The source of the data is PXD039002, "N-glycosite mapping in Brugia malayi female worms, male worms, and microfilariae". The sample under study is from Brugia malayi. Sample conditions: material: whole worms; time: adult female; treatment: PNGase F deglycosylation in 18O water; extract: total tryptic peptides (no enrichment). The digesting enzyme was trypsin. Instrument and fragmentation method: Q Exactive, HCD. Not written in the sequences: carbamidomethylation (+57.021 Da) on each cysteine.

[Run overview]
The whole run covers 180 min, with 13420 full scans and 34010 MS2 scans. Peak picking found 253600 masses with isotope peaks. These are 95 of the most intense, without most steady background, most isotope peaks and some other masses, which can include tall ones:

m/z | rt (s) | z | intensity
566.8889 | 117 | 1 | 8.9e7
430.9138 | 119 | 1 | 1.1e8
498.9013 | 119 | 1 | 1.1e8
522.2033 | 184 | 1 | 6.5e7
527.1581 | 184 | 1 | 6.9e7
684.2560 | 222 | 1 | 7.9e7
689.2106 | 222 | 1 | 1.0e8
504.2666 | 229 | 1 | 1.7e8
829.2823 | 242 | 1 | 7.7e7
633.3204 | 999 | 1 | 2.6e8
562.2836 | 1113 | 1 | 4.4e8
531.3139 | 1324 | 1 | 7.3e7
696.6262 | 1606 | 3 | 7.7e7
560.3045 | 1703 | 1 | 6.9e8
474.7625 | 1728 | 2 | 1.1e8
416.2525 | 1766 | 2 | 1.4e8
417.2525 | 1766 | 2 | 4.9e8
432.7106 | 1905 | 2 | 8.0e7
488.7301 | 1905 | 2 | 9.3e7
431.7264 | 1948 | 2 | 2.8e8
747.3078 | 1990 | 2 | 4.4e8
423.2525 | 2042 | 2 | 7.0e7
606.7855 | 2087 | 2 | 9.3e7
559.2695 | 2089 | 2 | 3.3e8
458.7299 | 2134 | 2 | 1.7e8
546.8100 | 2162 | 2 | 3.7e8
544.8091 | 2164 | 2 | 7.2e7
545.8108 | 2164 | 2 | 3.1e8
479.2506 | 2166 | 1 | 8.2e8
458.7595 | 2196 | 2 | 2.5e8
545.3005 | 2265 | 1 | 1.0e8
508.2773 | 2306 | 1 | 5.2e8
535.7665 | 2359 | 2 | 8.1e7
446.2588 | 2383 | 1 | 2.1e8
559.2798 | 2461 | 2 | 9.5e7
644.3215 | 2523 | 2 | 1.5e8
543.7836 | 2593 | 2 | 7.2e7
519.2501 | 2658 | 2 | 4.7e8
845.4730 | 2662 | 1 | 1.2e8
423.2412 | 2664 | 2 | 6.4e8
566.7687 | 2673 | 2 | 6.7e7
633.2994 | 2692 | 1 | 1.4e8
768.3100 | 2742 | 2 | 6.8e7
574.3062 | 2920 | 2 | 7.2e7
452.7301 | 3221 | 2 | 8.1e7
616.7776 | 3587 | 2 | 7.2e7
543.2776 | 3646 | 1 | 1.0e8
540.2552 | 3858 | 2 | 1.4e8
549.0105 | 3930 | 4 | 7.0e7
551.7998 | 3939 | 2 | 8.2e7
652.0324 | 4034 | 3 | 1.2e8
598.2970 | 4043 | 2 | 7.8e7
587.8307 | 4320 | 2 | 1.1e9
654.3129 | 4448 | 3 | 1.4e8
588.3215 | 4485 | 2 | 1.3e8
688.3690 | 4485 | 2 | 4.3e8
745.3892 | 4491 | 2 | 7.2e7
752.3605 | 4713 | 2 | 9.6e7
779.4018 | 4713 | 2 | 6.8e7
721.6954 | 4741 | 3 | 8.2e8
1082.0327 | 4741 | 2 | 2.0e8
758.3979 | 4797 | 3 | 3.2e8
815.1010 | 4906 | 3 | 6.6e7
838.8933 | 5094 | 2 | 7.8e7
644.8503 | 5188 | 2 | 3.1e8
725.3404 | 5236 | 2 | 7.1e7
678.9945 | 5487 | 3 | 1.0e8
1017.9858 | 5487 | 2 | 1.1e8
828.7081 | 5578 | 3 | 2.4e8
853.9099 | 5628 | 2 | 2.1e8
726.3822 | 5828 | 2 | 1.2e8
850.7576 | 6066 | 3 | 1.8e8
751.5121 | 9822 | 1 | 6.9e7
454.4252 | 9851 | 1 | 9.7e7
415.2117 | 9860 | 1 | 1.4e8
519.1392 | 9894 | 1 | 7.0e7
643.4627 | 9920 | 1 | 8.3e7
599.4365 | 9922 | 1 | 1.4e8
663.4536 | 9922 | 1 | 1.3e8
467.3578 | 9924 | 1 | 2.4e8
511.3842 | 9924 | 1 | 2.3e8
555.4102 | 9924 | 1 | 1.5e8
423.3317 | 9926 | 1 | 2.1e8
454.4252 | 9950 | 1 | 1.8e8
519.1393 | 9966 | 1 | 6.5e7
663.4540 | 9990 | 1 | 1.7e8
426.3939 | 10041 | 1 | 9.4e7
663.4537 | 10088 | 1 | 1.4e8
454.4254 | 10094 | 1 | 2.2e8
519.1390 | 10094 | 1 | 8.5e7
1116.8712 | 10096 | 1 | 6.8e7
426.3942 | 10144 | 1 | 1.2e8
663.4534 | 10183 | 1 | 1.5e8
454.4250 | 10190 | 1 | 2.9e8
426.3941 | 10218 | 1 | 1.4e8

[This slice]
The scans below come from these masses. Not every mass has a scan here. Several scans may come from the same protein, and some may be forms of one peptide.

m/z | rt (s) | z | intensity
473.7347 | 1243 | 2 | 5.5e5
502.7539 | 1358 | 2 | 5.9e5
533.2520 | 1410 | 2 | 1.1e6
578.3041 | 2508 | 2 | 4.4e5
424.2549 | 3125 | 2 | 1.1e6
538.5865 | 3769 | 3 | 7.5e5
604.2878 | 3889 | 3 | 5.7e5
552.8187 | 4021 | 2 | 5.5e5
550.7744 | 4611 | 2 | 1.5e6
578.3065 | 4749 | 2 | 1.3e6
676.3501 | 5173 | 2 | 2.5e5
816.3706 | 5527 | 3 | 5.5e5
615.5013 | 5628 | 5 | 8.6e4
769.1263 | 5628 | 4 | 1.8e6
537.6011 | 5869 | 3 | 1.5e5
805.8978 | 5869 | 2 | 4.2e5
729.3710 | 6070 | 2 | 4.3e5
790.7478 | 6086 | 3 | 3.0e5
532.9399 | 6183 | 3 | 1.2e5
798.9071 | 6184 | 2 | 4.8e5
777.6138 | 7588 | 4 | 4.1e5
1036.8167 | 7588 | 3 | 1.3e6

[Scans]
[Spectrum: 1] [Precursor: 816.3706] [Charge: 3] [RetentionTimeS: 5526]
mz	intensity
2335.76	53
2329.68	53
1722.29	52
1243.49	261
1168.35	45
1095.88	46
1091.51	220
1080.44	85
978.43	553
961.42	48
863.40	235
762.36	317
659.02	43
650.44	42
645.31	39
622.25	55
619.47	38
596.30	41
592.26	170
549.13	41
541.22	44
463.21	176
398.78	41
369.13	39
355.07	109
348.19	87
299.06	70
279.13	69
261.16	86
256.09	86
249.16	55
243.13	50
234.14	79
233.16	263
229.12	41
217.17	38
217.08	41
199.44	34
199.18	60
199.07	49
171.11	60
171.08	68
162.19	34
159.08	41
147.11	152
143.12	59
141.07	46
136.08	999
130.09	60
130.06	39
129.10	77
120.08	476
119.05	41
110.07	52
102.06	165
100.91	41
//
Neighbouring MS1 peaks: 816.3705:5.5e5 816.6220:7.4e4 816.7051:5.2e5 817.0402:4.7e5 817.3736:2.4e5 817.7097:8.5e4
Match: FLENGTDN[+0.9840]GEYLIDTGLEDNSK as its M+2 isotope
Estimated probability: 0.45
Other candidates: FLEN[+0.9840]GTDNGEYLIDTGLEDNSK as its M+2 isotope, 0.45
From: CD36 family protein (Bma-scav-3, A0A4E9F492)
Peak annotations for the leading candidate:
mz,ion
147.11,y1
234.14,y2
348.19,y3
463.21,y4
592.26,y5
762.36,y7
863.40,y8
978.43,y9
1091.51,y10
261.16,b2
129.10,y1-H2O
130.09,y1-NH3
233.16,a2
141.07,internal-GT-H2O
143.12,internal-GL-CO
159.08,internal-GT
171.11,internal-GL
199.07,internal-TD-H2O
217.08,internal-TD
229.12,internal-ID
243.13,internal-LE
102.06,imm(E)
120.08,imm(F)
136.08,imm(Y)

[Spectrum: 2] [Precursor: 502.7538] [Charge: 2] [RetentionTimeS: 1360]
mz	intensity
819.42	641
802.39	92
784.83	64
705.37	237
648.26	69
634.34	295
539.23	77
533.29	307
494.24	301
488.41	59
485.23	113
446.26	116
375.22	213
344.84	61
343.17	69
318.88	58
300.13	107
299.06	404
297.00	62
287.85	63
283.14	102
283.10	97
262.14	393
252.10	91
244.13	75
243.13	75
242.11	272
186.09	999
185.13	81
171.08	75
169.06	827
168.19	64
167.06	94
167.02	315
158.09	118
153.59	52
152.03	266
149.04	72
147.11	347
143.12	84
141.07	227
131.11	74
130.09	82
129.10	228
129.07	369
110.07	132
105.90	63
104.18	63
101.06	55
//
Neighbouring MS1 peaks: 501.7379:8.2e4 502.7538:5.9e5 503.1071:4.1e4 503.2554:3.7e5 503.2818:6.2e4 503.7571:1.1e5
Match: GQNATSALDK
Estimated probability: 0.99
From: Obg-like ATPase 1 (Bma-tag-210, A0A0I9N856)
Peak annotations:
mz,ion
147.11,y1
262.14,y2
375.22,y3
446.26,y4
533.29,y5
634.34,y6
705.37,y7
819.42,y8
186.09,b2
300.13,b3
129.10,y1-H2O
130.09,y1-NH3
244.13,y2-H2O
802.39,y8-NH3
169.06,b2-NH3
283.10,b3-NH3
158.09,a2
494.24,precursor-NH3(2+)
185.13,internal-AL

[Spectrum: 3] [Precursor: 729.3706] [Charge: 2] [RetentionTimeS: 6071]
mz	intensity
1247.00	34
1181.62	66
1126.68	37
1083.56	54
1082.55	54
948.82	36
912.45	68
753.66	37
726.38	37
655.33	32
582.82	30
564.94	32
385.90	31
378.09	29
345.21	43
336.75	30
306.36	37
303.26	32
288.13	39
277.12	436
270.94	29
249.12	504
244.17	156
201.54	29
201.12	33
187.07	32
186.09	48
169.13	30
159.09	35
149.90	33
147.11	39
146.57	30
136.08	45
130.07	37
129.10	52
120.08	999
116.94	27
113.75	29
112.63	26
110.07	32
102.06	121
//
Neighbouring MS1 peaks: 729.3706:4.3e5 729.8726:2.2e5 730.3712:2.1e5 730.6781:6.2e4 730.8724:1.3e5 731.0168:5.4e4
Match: FEVGLDASFFTPK
Estimated probability: 0.99
From: Bm2195, isoform a (Bm2196, A0A1P6BTH6)
Peak annotations:
mz,ion
147.11,y1
244.17,y2
345.21,y3
726.38,y6
912.45,y8
1082.55,y10
1181.62,y11
277.12,b2
129.10,y1-H2O
249.12,a2
187.07,internal-DA
102.06,imm(E)
120.08,imm(F)
1083.56,y10 13C

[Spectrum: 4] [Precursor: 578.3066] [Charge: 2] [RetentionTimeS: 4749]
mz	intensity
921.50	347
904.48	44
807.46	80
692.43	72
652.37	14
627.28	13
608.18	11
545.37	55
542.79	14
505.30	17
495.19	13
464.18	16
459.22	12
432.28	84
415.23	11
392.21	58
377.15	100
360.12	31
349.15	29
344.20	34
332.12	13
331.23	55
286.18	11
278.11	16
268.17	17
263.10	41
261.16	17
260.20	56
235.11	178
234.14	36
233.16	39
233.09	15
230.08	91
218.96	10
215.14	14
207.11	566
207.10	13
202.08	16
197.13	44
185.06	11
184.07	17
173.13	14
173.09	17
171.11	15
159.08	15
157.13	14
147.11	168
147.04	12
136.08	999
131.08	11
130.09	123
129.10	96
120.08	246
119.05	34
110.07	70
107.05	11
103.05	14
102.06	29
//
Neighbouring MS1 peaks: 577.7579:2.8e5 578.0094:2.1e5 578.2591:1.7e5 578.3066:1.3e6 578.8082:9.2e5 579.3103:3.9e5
Match: AYNDFLTAIK
Estimated probability: 0.99
From: guanylate kinase (Bma-guk-1, A0A7I4KJD2)
Peak annotations:
mz,ion
147.11,y1
260.20,y2
331.23,y3
432.28,y4
545.37,y5
692.43,y6
807.46,y7
921.50,y8
542.79,y9(2+)
235.11,b2
349.15,b3
464.18,b4
129.10,y1-H2O
130.09,y1-NH3
904.48,y8-NH3
332.12,b3-NH3
207.11,a2
173.09,internal-TA
197.13,internal-LT-H2O
202.08,internal-ND-CO
215.14,internal-LT
230.08,internal-ND
233.16,internal-FL-CO
261.16,internal-FL
263.10,internal-DF
268.17,internal-LTA-H2O
278.11,internal-YN
286.18,internal-LTA
377.15,internal-NDF
120.08,imm(F)
136.08,imm(Y)

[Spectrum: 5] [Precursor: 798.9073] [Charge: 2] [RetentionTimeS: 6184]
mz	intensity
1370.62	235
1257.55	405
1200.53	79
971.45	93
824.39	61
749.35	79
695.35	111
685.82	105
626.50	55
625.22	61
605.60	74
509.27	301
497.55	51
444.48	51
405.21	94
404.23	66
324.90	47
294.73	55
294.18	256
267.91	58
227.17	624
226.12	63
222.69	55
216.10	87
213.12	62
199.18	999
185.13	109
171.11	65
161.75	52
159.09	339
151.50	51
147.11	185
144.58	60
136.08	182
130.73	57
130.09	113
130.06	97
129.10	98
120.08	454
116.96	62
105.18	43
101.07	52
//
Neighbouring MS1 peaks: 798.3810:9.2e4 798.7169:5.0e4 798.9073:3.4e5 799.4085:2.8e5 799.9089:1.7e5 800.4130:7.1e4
Match: LLLGNDFEWSQFK
Estimated probability: 0.99
From: 1-alkyl-2-acetylglycerophosphocholine esterase (Bm6172, A0A0I9N6R4)
Peak annotations:
mz,ion
147.11,y1
294.18,y2
509.27,y4
695.35,y5
824.39,y6
971.45,y7
1200.53,y9
1257.55,y10
1370.62,y11
685.82,y11(2+)
227.17,b2
129.10,y1-H2O
130.09,y1-NH3
404.23,y3-H2O
405.21,y3-NH3
199.18,a2
171.11,internal-LG
216.10,internal-SQ
101.07,imm(Q)
120.08,imm(F)
159.09,imm(W)

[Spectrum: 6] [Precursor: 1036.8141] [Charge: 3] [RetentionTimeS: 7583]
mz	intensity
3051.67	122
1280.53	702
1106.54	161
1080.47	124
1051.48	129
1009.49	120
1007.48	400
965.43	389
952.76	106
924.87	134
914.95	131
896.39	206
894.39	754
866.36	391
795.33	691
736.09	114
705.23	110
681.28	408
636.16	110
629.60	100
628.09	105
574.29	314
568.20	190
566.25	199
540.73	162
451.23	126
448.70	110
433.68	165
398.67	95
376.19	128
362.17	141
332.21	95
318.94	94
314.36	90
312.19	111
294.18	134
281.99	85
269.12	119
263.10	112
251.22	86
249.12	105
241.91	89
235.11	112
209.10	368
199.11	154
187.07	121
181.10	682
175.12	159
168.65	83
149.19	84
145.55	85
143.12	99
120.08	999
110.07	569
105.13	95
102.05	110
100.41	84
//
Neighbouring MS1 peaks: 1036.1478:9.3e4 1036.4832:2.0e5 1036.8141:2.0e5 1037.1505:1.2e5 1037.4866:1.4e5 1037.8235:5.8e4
Match: HAEDDLNAVDAEPTLFDFVIVNDDFER as its M+2 isotope
Estimated probability: 0.99
From: guanylate kinase (Bma-guk-1, A0A7I4KJD2)
Peak annotations:
mz,ion
175.12,y1
451.23,y3
566.25,y4
894.39,y7
1007.48,y8
1106.54,y9
209.10,b2
568.20,b5
681.28,b6
795.33,b7
866.36,b8
433.68,b8(2+)
965.43,b9
1080.47,b10
540.73,b10(2+)
1280.53,b12
181.10,internal-PT-H2O
187.07,internal-DA
199.11,internal-PT
235.11,internal-FD-CO
263.10,internal-FD
294.18,internal-PTL-H2O
312.19,internal-PTL
362.17,internal-DFV
376.19,internal-LFD
574.29,internal-PTLFD
102.05,imm(E)
110.07,imm(H)
120.08,imm(F)

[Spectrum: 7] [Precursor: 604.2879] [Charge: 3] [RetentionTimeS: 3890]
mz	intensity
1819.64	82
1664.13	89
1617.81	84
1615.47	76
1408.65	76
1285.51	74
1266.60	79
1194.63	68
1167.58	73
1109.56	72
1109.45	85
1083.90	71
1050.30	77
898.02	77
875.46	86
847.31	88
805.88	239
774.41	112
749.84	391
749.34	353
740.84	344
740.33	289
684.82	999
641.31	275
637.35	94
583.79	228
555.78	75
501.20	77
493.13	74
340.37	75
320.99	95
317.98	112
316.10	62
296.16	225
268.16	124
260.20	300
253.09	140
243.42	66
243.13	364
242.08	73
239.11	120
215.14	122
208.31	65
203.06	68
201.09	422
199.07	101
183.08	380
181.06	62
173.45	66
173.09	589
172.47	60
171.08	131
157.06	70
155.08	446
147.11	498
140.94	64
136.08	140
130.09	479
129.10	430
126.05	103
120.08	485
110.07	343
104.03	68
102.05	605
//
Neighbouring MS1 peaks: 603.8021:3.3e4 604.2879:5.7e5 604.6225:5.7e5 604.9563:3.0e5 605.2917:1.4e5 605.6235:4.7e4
Match: EALESDGSFTHDYVLK
Estimated probability: 0.99
From: Bm7215, isoform f (Bm7215, A0A1I9G359)
Peak annotations:
mz,ion
147.11,y1
260.20,y2
637.35,y5
774.41,y6
875.46,y7
1109.56,y9
583.79,y10(2+)
641.31,y11(2+)
684.82,y12(2+)
749.34,y13(2+)
805.88,y14(2+)
201.09,b2
129.10,y1-H2O
130.09,y1-NH3
740.33,y13-H2O(2+)
183.08,b2-H2O
296.16,b3-H2O
102.05,a1
173.09,a2
203.06,internal-SD
215.14,internal-LE-CO
239.11,internal-TH
243.13,internal-LE
253.09,internal-HD
501.20,internal-FTHD
110.07,imm(H)
120.08,imm(F)
136.08,imm(Y)
740.84,y13-H2O(2+) 13C
749.84,y13(2+) 13C

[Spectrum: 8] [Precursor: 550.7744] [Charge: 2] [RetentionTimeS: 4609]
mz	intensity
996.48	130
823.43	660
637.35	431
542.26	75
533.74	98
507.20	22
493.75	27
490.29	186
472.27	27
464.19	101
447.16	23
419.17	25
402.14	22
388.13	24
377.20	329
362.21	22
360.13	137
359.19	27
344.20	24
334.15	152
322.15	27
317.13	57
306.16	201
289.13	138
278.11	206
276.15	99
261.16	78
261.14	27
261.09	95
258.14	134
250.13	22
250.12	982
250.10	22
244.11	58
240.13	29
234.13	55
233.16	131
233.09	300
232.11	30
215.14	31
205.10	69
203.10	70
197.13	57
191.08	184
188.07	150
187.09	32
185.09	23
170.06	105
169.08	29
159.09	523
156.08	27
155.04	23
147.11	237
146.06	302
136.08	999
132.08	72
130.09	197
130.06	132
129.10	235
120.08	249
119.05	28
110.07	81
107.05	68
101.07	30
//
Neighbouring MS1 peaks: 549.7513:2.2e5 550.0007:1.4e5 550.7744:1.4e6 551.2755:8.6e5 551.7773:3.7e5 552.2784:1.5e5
Match: NYWFITEK
Estimated probability: 0.99
From: guanylate kinase (Bma-guk-1, A0A7I4KJD2)
Peak annotations:
mz,ion
147.11,y1
276.15,y2
377.20,y3
490.29,y4
637.35,y5
823.43,y6
493.75,y7(2+)
278.11,b2
464.19,b3
129.10,y1-H2O
130.09,y1-NH3
258.14,y2-H2O
359.19,y3-H2O
472.27,y4-H2O
261.09,b2-NH3
447.16,b3-NH3
250.12,a2
542.26,precursor-NH3(2+)
197.13,internal-IT-H2O
215.14,internal-IT
233.16,internal-FI-CO
261.16,internal-FI
306.16,internal-WF-CO
334.15,internal-WF
344.20,internal-FIT-H2O
362.21,internal-FIT
120.08,imm(F)
136.08,imm(Y)
159.09,imm(W)

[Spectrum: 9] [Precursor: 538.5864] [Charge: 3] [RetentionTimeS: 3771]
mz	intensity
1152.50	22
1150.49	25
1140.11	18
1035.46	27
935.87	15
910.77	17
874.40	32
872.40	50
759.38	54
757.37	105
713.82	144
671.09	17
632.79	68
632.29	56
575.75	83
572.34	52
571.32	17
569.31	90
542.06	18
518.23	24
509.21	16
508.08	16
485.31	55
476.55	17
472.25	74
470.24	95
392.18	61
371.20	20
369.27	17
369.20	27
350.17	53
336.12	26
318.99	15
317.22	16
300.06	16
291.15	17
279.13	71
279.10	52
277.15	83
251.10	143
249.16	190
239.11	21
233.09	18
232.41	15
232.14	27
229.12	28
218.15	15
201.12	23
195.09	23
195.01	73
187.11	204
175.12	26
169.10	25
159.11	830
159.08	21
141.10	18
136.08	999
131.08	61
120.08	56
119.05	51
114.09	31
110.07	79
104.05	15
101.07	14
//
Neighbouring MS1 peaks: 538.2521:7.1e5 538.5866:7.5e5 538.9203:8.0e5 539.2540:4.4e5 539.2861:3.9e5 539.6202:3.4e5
Match: SVYLDYDGMVTHGR as its M+1 isotope
Estimated probability: 0.99
From: CD36 family protein (Bma-scav-3, A0A4E9F492)
Peak annotations:
mz,ion
175.12,y1
232.14,y2
369.20,y3
470.24,y4
569.31,y5
757.37,y7
872.40,y8
1035.46,y9
518.23,y9(2+)
1150.49,y10
575.75,y10(2+)
632.29,y11(2+)
713.82,y12(2+)
187.11,b2
350.17,b3
169.10,b2-H2O
159.11,a2
195.09,internal-HG
201.12,internal-VT
229.12,internal-LD
239.11,internal-TH
249.16,internal-YL-CO
251.10,internal-DY-CO
277.15,internal-YL
279.10,internal-DY
336.12,internal-YDG
392.18,internal-YLD
104.05,imm(M)
110.07,imm(H)
136.08,imm(Y)
632.79,y11(2+) 13C

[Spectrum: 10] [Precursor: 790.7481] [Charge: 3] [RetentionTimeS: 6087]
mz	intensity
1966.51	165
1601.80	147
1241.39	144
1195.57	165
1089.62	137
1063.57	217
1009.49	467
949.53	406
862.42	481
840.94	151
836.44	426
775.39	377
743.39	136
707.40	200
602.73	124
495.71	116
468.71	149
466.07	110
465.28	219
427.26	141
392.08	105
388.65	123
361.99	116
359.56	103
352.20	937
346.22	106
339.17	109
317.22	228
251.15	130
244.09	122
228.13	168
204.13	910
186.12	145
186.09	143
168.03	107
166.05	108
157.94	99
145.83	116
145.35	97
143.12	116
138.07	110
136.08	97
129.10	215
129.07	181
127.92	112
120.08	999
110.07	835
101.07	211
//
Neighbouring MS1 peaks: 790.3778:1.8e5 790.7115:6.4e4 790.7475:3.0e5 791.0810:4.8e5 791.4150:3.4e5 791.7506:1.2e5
Match: TLHILEELNLGQFSSDQQIGK
Estimated probability: 0.99
From: 1-alkyl-2-acetylglycerophosphocholine esterase (Bm6172, A0A0I9N6R4)
Peak annotations:
mz,ion
204.13,y2
317.22,y3
775.39,y7
862.42,y8
1009.49,y9
352.20,b3
465.28,b4
707.40,b6
836.44,b7
949.53,b8
1063.57,b9
129.10,y1-H2O
186.12,y2-H2O
427.26,y4-H2O
186.09,internal-GQ
228.13,internal-LN
244.09,internal-DQ
251.15,internal-LH
101.07,imm(Q)
110.07,imm(H)
120.08,imm(F)

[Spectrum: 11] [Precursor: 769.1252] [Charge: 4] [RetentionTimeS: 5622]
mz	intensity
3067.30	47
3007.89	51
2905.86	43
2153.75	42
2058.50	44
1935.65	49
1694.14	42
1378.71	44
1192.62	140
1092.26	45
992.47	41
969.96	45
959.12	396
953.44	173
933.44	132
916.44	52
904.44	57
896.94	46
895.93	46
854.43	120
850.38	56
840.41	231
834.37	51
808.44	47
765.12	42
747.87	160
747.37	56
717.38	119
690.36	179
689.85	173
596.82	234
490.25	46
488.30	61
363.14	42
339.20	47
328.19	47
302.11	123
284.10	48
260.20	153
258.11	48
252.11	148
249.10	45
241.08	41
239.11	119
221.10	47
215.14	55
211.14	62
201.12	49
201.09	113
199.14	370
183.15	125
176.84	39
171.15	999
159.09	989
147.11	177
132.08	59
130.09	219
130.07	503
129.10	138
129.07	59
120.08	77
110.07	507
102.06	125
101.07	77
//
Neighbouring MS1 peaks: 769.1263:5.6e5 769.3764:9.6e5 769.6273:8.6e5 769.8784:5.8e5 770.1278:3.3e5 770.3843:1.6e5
Match: VVELTHNWSAEQWDWPLQHNDEVIK
Estimated probability: 0.99
From: Bm2195, isoform a (Bm2196, A0A1P6BTH6)
Peak annotations:
mz,ion
147.11,y1
260.20,y2
488.30,y4
717.38,y6
854.43,y7
1192.62,y10
596.82,y10(2+)
1378.71,y11
689.85,y11(2+)
747.37,y12(2+)
840.41,y13(2+)
904.44,y14(2+)
959.12,y23(3+)
199.14,b2
328.19,b3
490.25,b8(2+)
129.10,y1-H2O
130.09,y1-NH3
895.93,y14-NH3(2+)
171.15,a2
183.15,internal-PL-CO
201.09,internal-AE
211.14,internal-PL
215.14,internal-LT
221.10,internal-TH-H2O
239.11,internal-TH
252.11,internal-HN
258.11,internal-EQ
302.11,internal-WD
339.20,internal-PLQ
101.07,imm(Q)
102.06,imm(E)
110.07,imm(H)
159.09,imm(W)
690.36,y11(2+) 13C

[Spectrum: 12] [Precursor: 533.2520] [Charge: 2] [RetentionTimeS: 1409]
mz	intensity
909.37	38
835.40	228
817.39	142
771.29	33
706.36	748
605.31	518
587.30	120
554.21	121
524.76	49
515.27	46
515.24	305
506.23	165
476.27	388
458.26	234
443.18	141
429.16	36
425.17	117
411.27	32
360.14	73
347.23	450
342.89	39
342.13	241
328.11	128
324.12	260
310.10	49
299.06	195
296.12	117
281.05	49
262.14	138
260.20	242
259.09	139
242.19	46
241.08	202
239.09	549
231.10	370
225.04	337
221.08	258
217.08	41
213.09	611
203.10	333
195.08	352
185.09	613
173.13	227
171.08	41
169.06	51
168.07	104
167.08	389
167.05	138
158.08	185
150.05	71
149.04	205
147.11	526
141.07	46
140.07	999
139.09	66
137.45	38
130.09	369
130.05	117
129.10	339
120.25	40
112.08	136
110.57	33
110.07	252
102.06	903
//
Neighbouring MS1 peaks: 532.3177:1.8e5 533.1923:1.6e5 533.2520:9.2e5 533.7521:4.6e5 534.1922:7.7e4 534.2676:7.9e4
Match: ETETEESLK
Estimated probability: 0.99
From: guanylate kinase (Bma-guk-1, A0A7I4KJD2)
Peak annotations:
mz,ion
147.11,y1
260.20,y2
347.23,y3
476.27,y4
605.31,y5
706.36,y6
835.40,y7
231.10,b2
360.14,b3
129.10,y1-H2O
130.09,y1-NH3
242.19,y2-H2O
458.26,y4-H2O
587.30,y5-H2O
817.39,y7-H2O
213.09,b2-H2O
342.13,b3-H2O
443.18,b4-H2O
102.06,a1
203.10,a2
217.08,internal-ES
241.08,internal-EE-H2O
259.09,internal-EE

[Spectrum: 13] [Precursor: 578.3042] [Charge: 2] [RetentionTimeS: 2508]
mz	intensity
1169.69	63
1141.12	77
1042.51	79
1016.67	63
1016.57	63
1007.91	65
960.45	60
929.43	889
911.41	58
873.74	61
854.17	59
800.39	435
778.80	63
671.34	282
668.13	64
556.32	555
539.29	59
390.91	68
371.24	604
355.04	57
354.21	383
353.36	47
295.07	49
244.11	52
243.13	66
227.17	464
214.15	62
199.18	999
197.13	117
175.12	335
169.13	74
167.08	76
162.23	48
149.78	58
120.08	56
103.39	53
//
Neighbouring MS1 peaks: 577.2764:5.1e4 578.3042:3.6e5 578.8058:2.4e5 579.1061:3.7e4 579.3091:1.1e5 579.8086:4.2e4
Match: LLEEDGQPVR
Estimated probability: 0.99
From: Obg-like ATPase 1 (Bma-tag-210, A0A0I9N856)
Peak annotations:
mz,ion
175.12,y1
371.24,y3
556.32,y5
671.34,y6
800.39,y7
929.43,y8
1042.51,y9
227.17,b2
354.21,y3-NH3
539.29,y5-NH3
911.41,y8-H2O
199.18,a2
169.13,internal-PV-CO
197.13,internal-PV
243.13,internal-LE

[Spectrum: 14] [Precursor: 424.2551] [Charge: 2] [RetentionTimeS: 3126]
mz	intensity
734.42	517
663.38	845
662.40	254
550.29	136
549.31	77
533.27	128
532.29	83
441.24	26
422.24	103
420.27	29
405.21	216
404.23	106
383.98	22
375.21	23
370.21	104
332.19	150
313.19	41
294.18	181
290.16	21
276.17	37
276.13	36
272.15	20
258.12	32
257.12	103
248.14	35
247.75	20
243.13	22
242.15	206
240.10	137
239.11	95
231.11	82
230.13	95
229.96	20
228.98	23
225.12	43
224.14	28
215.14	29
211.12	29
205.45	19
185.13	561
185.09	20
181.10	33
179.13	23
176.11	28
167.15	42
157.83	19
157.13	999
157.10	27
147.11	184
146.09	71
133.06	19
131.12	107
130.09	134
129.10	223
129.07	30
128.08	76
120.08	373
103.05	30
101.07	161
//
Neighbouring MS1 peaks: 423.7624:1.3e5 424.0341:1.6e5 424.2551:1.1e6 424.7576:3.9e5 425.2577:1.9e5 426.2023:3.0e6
Match: LALQQFK
Estimated probability: 0.99
From: CD36 family protein (Bma-scav-3, A0A4E9F492)
Peak annotations:
mz,ion
147.11,y1
294.18,y2
422.24,y3
550.29,y4
663.38,y5
332.19,y5(2+)
734.42,y6
185.13,b2
129.10,y1-H2O
130.09,y1-NH3
276.17,y2-H2O
404.23,y3-H2O
405.21,y3-NH3
532.29,y4-H2O
533.27,y4-NH3
157.13,a2
242.15,internal-LQ
248.14,internal-QF-CO
257.12,internal-QQ
276.13,internal-QF
313.19,internal-ALQ
370.21,internal-LQQ
441.24,internal-ALQQ
101.07,imm(Q)
120.08,imm(F)

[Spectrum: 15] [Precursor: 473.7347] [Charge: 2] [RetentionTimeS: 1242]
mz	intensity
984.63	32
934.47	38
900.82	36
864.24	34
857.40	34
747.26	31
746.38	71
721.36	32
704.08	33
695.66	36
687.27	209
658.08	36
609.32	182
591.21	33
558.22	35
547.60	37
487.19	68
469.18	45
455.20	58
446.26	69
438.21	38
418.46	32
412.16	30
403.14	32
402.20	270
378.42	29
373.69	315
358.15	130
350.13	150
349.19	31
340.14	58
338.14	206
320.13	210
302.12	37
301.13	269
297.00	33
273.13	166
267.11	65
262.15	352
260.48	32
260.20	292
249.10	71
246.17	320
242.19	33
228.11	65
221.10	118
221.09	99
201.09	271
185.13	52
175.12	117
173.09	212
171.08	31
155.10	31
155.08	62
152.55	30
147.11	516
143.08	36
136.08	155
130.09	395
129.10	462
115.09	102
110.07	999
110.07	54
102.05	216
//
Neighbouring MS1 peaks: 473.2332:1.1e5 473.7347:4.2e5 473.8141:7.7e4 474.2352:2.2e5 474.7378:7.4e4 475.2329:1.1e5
Match: AEHYGEIK
Estimated probability: 0.99
From: Bm2195, isoform a (Bm2196, A0A1P6BTH6)
Peak annotations:
mz,ion
147.11,y1
260.20,y2
446.26,y4
609.32,y5
746.38,y6
373.69,y6(2+)
438.21,y7(2+)
201.09,b2
338.14,b3
558.22,b5
687.27,b6
129.10,y1-H2O
130.09,y1-NH3
242.19,y2-H2O
320.13,b3-H2O
173.09,a2
221.09,internal-YG
249.10,internal-EH-H2O
267.11,internal-EH
273.13,internal-HY-CO
301.13,internal-HY
350.13,internal-YGE
358.15,internal-HYG
487.19,internal-EHYG
102.05,imm(E)
110.07,imm(H)
136.08,imm(Y)

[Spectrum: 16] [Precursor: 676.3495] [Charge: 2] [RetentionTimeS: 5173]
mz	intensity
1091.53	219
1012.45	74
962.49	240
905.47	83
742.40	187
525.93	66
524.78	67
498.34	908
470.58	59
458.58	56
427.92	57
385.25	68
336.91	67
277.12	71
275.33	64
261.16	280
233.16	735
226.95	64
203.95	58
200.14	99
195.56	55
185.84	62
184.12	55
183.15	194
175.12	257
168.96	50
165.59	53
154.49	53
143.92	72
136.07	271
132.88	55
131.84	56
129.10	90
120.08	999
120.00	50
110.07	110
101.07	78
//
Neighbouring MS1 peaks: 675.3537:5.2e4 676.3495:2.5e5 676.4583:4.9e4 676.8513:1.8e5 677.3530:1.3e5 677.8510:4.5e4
Match: LFEGYEDPLIR
Estimated probability: 0.99
From: CD36 family protein (Bma-scav-3, A0A4E9F492)
Peak annotations:
mz,ion
175.12,y1
498.34,y4
742.40,y6
905.47,y7
962.49,y8
1091.53,y9
261.16,b2
233.16,a2
277.12,internal-FE
120.08,imm(F)
136.07,imm(Y)

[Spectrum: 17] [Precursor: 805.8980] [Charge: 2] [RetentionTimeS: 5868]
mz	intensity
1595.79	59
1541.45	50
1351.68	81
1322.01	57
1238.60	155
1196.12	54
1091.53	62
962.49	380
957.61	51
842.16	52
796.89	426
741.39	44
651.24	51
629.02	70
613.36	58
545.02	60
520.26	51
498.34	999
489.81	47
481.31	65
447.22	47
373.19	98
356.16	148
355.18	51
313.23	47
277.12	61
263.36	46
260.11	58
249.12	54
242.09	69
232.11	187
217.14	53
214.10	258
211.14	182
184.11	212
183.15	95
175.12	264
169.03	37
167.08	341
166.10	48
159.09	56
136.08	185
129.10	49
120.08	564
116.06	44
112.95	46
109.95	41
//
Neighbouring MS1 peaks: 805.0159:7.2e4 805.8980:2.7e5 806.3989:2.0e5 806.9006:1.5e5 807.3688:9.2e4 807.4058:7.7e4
Compared with scan 16, this peptide measures about 259.10 Da heavier. Shared peaks include scan 16's y1, y4, y8 and y9. Shifted by that mass: that scan's b2 to 520.26 (b4 here).
Match: QMLFEGYEDPLIR
Estimated probability: 0.99
From: CD36 family protein (Bma-scav-3, A0A4E9F492)
Peak annotations:
mz,ion
175.12,y1
498.34,y4
613.36,y5
962.49,y8
1091.53,y9
1238.60,y10
1351.68,y11
260.11,b2
373.19,b3
520.26,b4
481.31,y4-NH3
242.09,b2-H2O
355.18,b3-H2O
356.16,b3-NH3
232.11,a2
796.89,precursor-H2O(2+)
183.15,internal-PL-CO
211.14,internal-PL
249.12,internal-FE-CO
277.12,internal-FE
447.22,internal-LFEG
120.08,imm(F)
136.08,imm(Y)

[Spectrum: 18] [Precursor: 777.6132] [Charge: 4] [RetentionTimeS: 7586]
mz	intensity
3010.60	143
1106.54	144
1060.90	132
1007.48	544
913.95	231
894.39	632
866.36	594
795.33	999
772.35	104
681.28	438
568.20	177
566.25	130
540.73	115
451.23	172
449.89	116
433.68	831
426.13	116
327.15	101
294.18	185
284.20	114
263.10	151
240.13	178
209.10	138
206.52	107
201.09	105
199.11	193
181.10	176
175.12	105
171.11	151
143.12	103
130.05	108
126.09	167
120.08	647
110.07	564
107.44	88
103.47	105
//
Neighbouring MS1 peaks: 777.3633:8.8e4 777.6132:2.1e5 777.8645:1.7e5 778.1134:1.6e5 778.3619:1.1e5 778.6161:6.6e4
Match: HAEDDLNAVDAEPTLFDFVIVNDDFER as its M+1 isotope
Estimated probability: 0.99
From: guanylate kinase (Bma-guk-1, A0A7I4KJD2)
Peak annotations:
mz,ion
175.12,y1
451.23,y3
566.25,y4
894.39,y7
1007.48,y8
1106.54,y9
913.95,y15(2+)
209.10,b2
568.20,b5
681.28,b6
795.33,b7
866.36,b8
433.68,b8(2+)
540.73,b10(2+)
143.12,internal-AV-CO
171.11,internal-AV
181.10,internal-PT-H2O
199.11,internal-PT
201.09,internal-AE
263.10,internal-FD
110.07,imm(H)
120.08,imm(F)

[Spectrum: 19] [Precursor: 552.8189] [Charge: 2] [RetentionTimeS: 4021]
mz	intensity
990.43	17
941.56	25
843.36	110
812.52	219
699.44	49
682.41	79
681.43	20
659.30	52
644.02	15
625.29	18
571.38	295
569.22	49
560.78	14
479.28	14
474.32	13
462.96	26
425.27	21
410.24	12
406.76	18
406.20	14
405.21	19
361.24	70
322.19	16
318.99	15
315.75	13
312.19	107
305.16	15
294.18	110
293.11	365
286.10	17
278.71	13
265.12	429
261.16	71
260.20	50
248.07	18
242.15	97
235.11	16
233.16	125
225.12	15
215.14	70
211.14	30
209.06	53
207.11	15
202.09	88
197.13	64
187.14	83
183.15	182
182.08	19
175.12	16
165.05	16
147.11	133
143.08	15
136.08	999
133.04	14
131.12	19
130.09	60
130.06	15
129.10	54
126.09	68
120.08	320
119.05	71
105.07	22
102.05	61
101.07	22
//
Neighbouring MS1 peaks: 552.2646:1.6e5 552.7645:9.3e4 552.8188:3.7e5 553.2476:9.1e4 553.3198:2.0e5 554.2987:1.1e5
Match: YELQPITIK
Estimated probability: 0.99
From: Bm7215, isoform f (Bm7215, A0A1I9G359)
Peak annotations:
mz,ion
147.11,y1
260.20,y2
361.24,y3
474.32,y4
571.38,y5
699.44,y6
812.52,y7
406.76,y7(2+)
941.56,y8
293.11,b2
406.20,b3
129.10,y1-H2O
130.09,y1-NH3
681.43,y6-H2O
682.41,y6-NH3
265.12,a2
183.15,internal-PI-CO
187.14,internal-IT-CO
197.13,internal-IT-H2O
211.14,internal-PI
215.14,internal-IT
242.15,internal-LQ
294.18,internal-PIT-H2O
312.19,internal-PIT
425.27,internal-PITI
101.07,imm(Q)
102.05,imm(E)
136.08,imm(Y)

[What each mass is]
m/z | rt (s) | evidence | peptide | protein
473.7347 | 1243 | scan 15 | AEHYGEIK | Bm2195, isoform a (A0A1P6BTH6)
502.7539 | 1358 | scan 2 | GQNATSALDK | Bma-tag-210
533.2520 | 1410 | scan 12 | ETETEESLK | Bma-guk-1
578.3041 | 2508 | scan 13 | LLEEDGQPVR | Bma-tag-210
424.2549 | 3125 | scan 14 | LALQQFK | Bma-scav-3
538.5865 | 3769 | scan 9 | SVYLDYDGMVTHGR as its M+1 isotope | Bma-scav-3
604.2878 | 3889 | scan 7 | EALESDGSFTHDYVLK | Bm7215, isoform f (A0A1I9G359)
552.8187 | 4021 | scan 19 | YELQPITIK | Bm7215, isoform f (A0A1I9G359)
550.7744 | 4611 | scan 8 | NYWFITEK | Bma-guk-1
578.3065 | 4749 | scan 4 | AYNDFLTAIK | Bma-guk-1
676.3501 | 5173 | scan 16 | LFEGYEDPLIR | Bma-scav-3
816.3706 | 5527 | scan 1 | FLENGTDN[+0.9840]GEYLIDTGLEDNSK as its M+2 isotope (uncertain) | Bma-scav-3
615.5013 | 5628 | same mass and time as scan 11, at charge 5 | VVELTHNWSAEQWDWPLQHNDEVIK | Bm2195, isoform a (A0A1P6BTH6)
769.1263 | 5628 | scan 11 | VVELTHNWSAEQWDWPLQHNDEVIK | Bm2195, isoform a (A0A1P6BTH6)
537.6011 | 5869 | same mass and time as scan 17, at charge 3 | QMLFEGYEDPLIR | Bma-scav-3
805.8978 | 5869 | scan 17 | QMLFEGYEDPLIR | Bma-scav-3
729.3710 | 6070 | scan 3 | FEVGLDASFFTPK | Bm2195, isoform a (A0A1P6BTH6)
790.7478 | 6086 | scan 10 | TLHILEELNLGQFSSDQQIGK | 1-alkyl-2-acetylglycerophosphocholine esterase (A0A0I9N6R4)
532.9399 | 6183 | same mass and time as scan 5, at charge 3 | LLLGNDFEWSQFK | 1-alkyl-2-acetylglycerophosphocholine esterase (A0A0I9N6R4)
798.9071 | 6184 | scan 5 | LLLGNDFEWSQFK | 1-alkyl-2-acetylglycerophosphocholine esterase (A0A0I9N6R4)
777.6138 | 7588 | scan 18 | HAEDDLNAVDAEPTLFDFVIVNDDFER as its M+1 isotope | Bma-guk-1
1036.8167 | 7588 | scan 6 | HAEDDLNAVDAEPTLFDFVIVNDDFER as its M+2 isotope | Bma-guk-1

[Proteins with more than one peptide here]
- Scans 1, 9, 14, 16 and 17: 5 peptides of CD36 family protein (Bma-scav-3, A0A4E9F492). These scans cover residues 165-171, 183-195, 218-239 and 291-304 of its 507 residues.
- Scans 2 and 13: 2 peptides of Obg-like ATPase 1 (Bma-tag-210, A0A0I9N856). These scans cover residues 192-201 and 284-293 of its 397 residues.
- Scans 3, 11 and 15: 3 peptides of Bm2195, isoform a (Bm2196, A0A1P6BTH6). These scans cover residues 44-68, 76-88 and 109-116 of its 152 residues.
- Scans 4, 6, 8, 12 and 18: 4 peptides of guanylate kinase (Bma-guk-1, A0A7I4KJD2). These scans cover residues 60-67, 146-154 and 159-195 of its 207 residues.
- Scans 5 and 10: 2 peptides of 1-alkyl-2-acetylglycerophosphocholine esterase (Bm6172, A0A0I9N6R4). These scans cover residues 230-250 and 252-264 of its 433 residues.
- Scans 7 and 19: 2 peptides of Bm7215, isoform f (Bm7215, A0A1I9G359). These scans cover residues 212-227 and 270-278 of its 360 residues.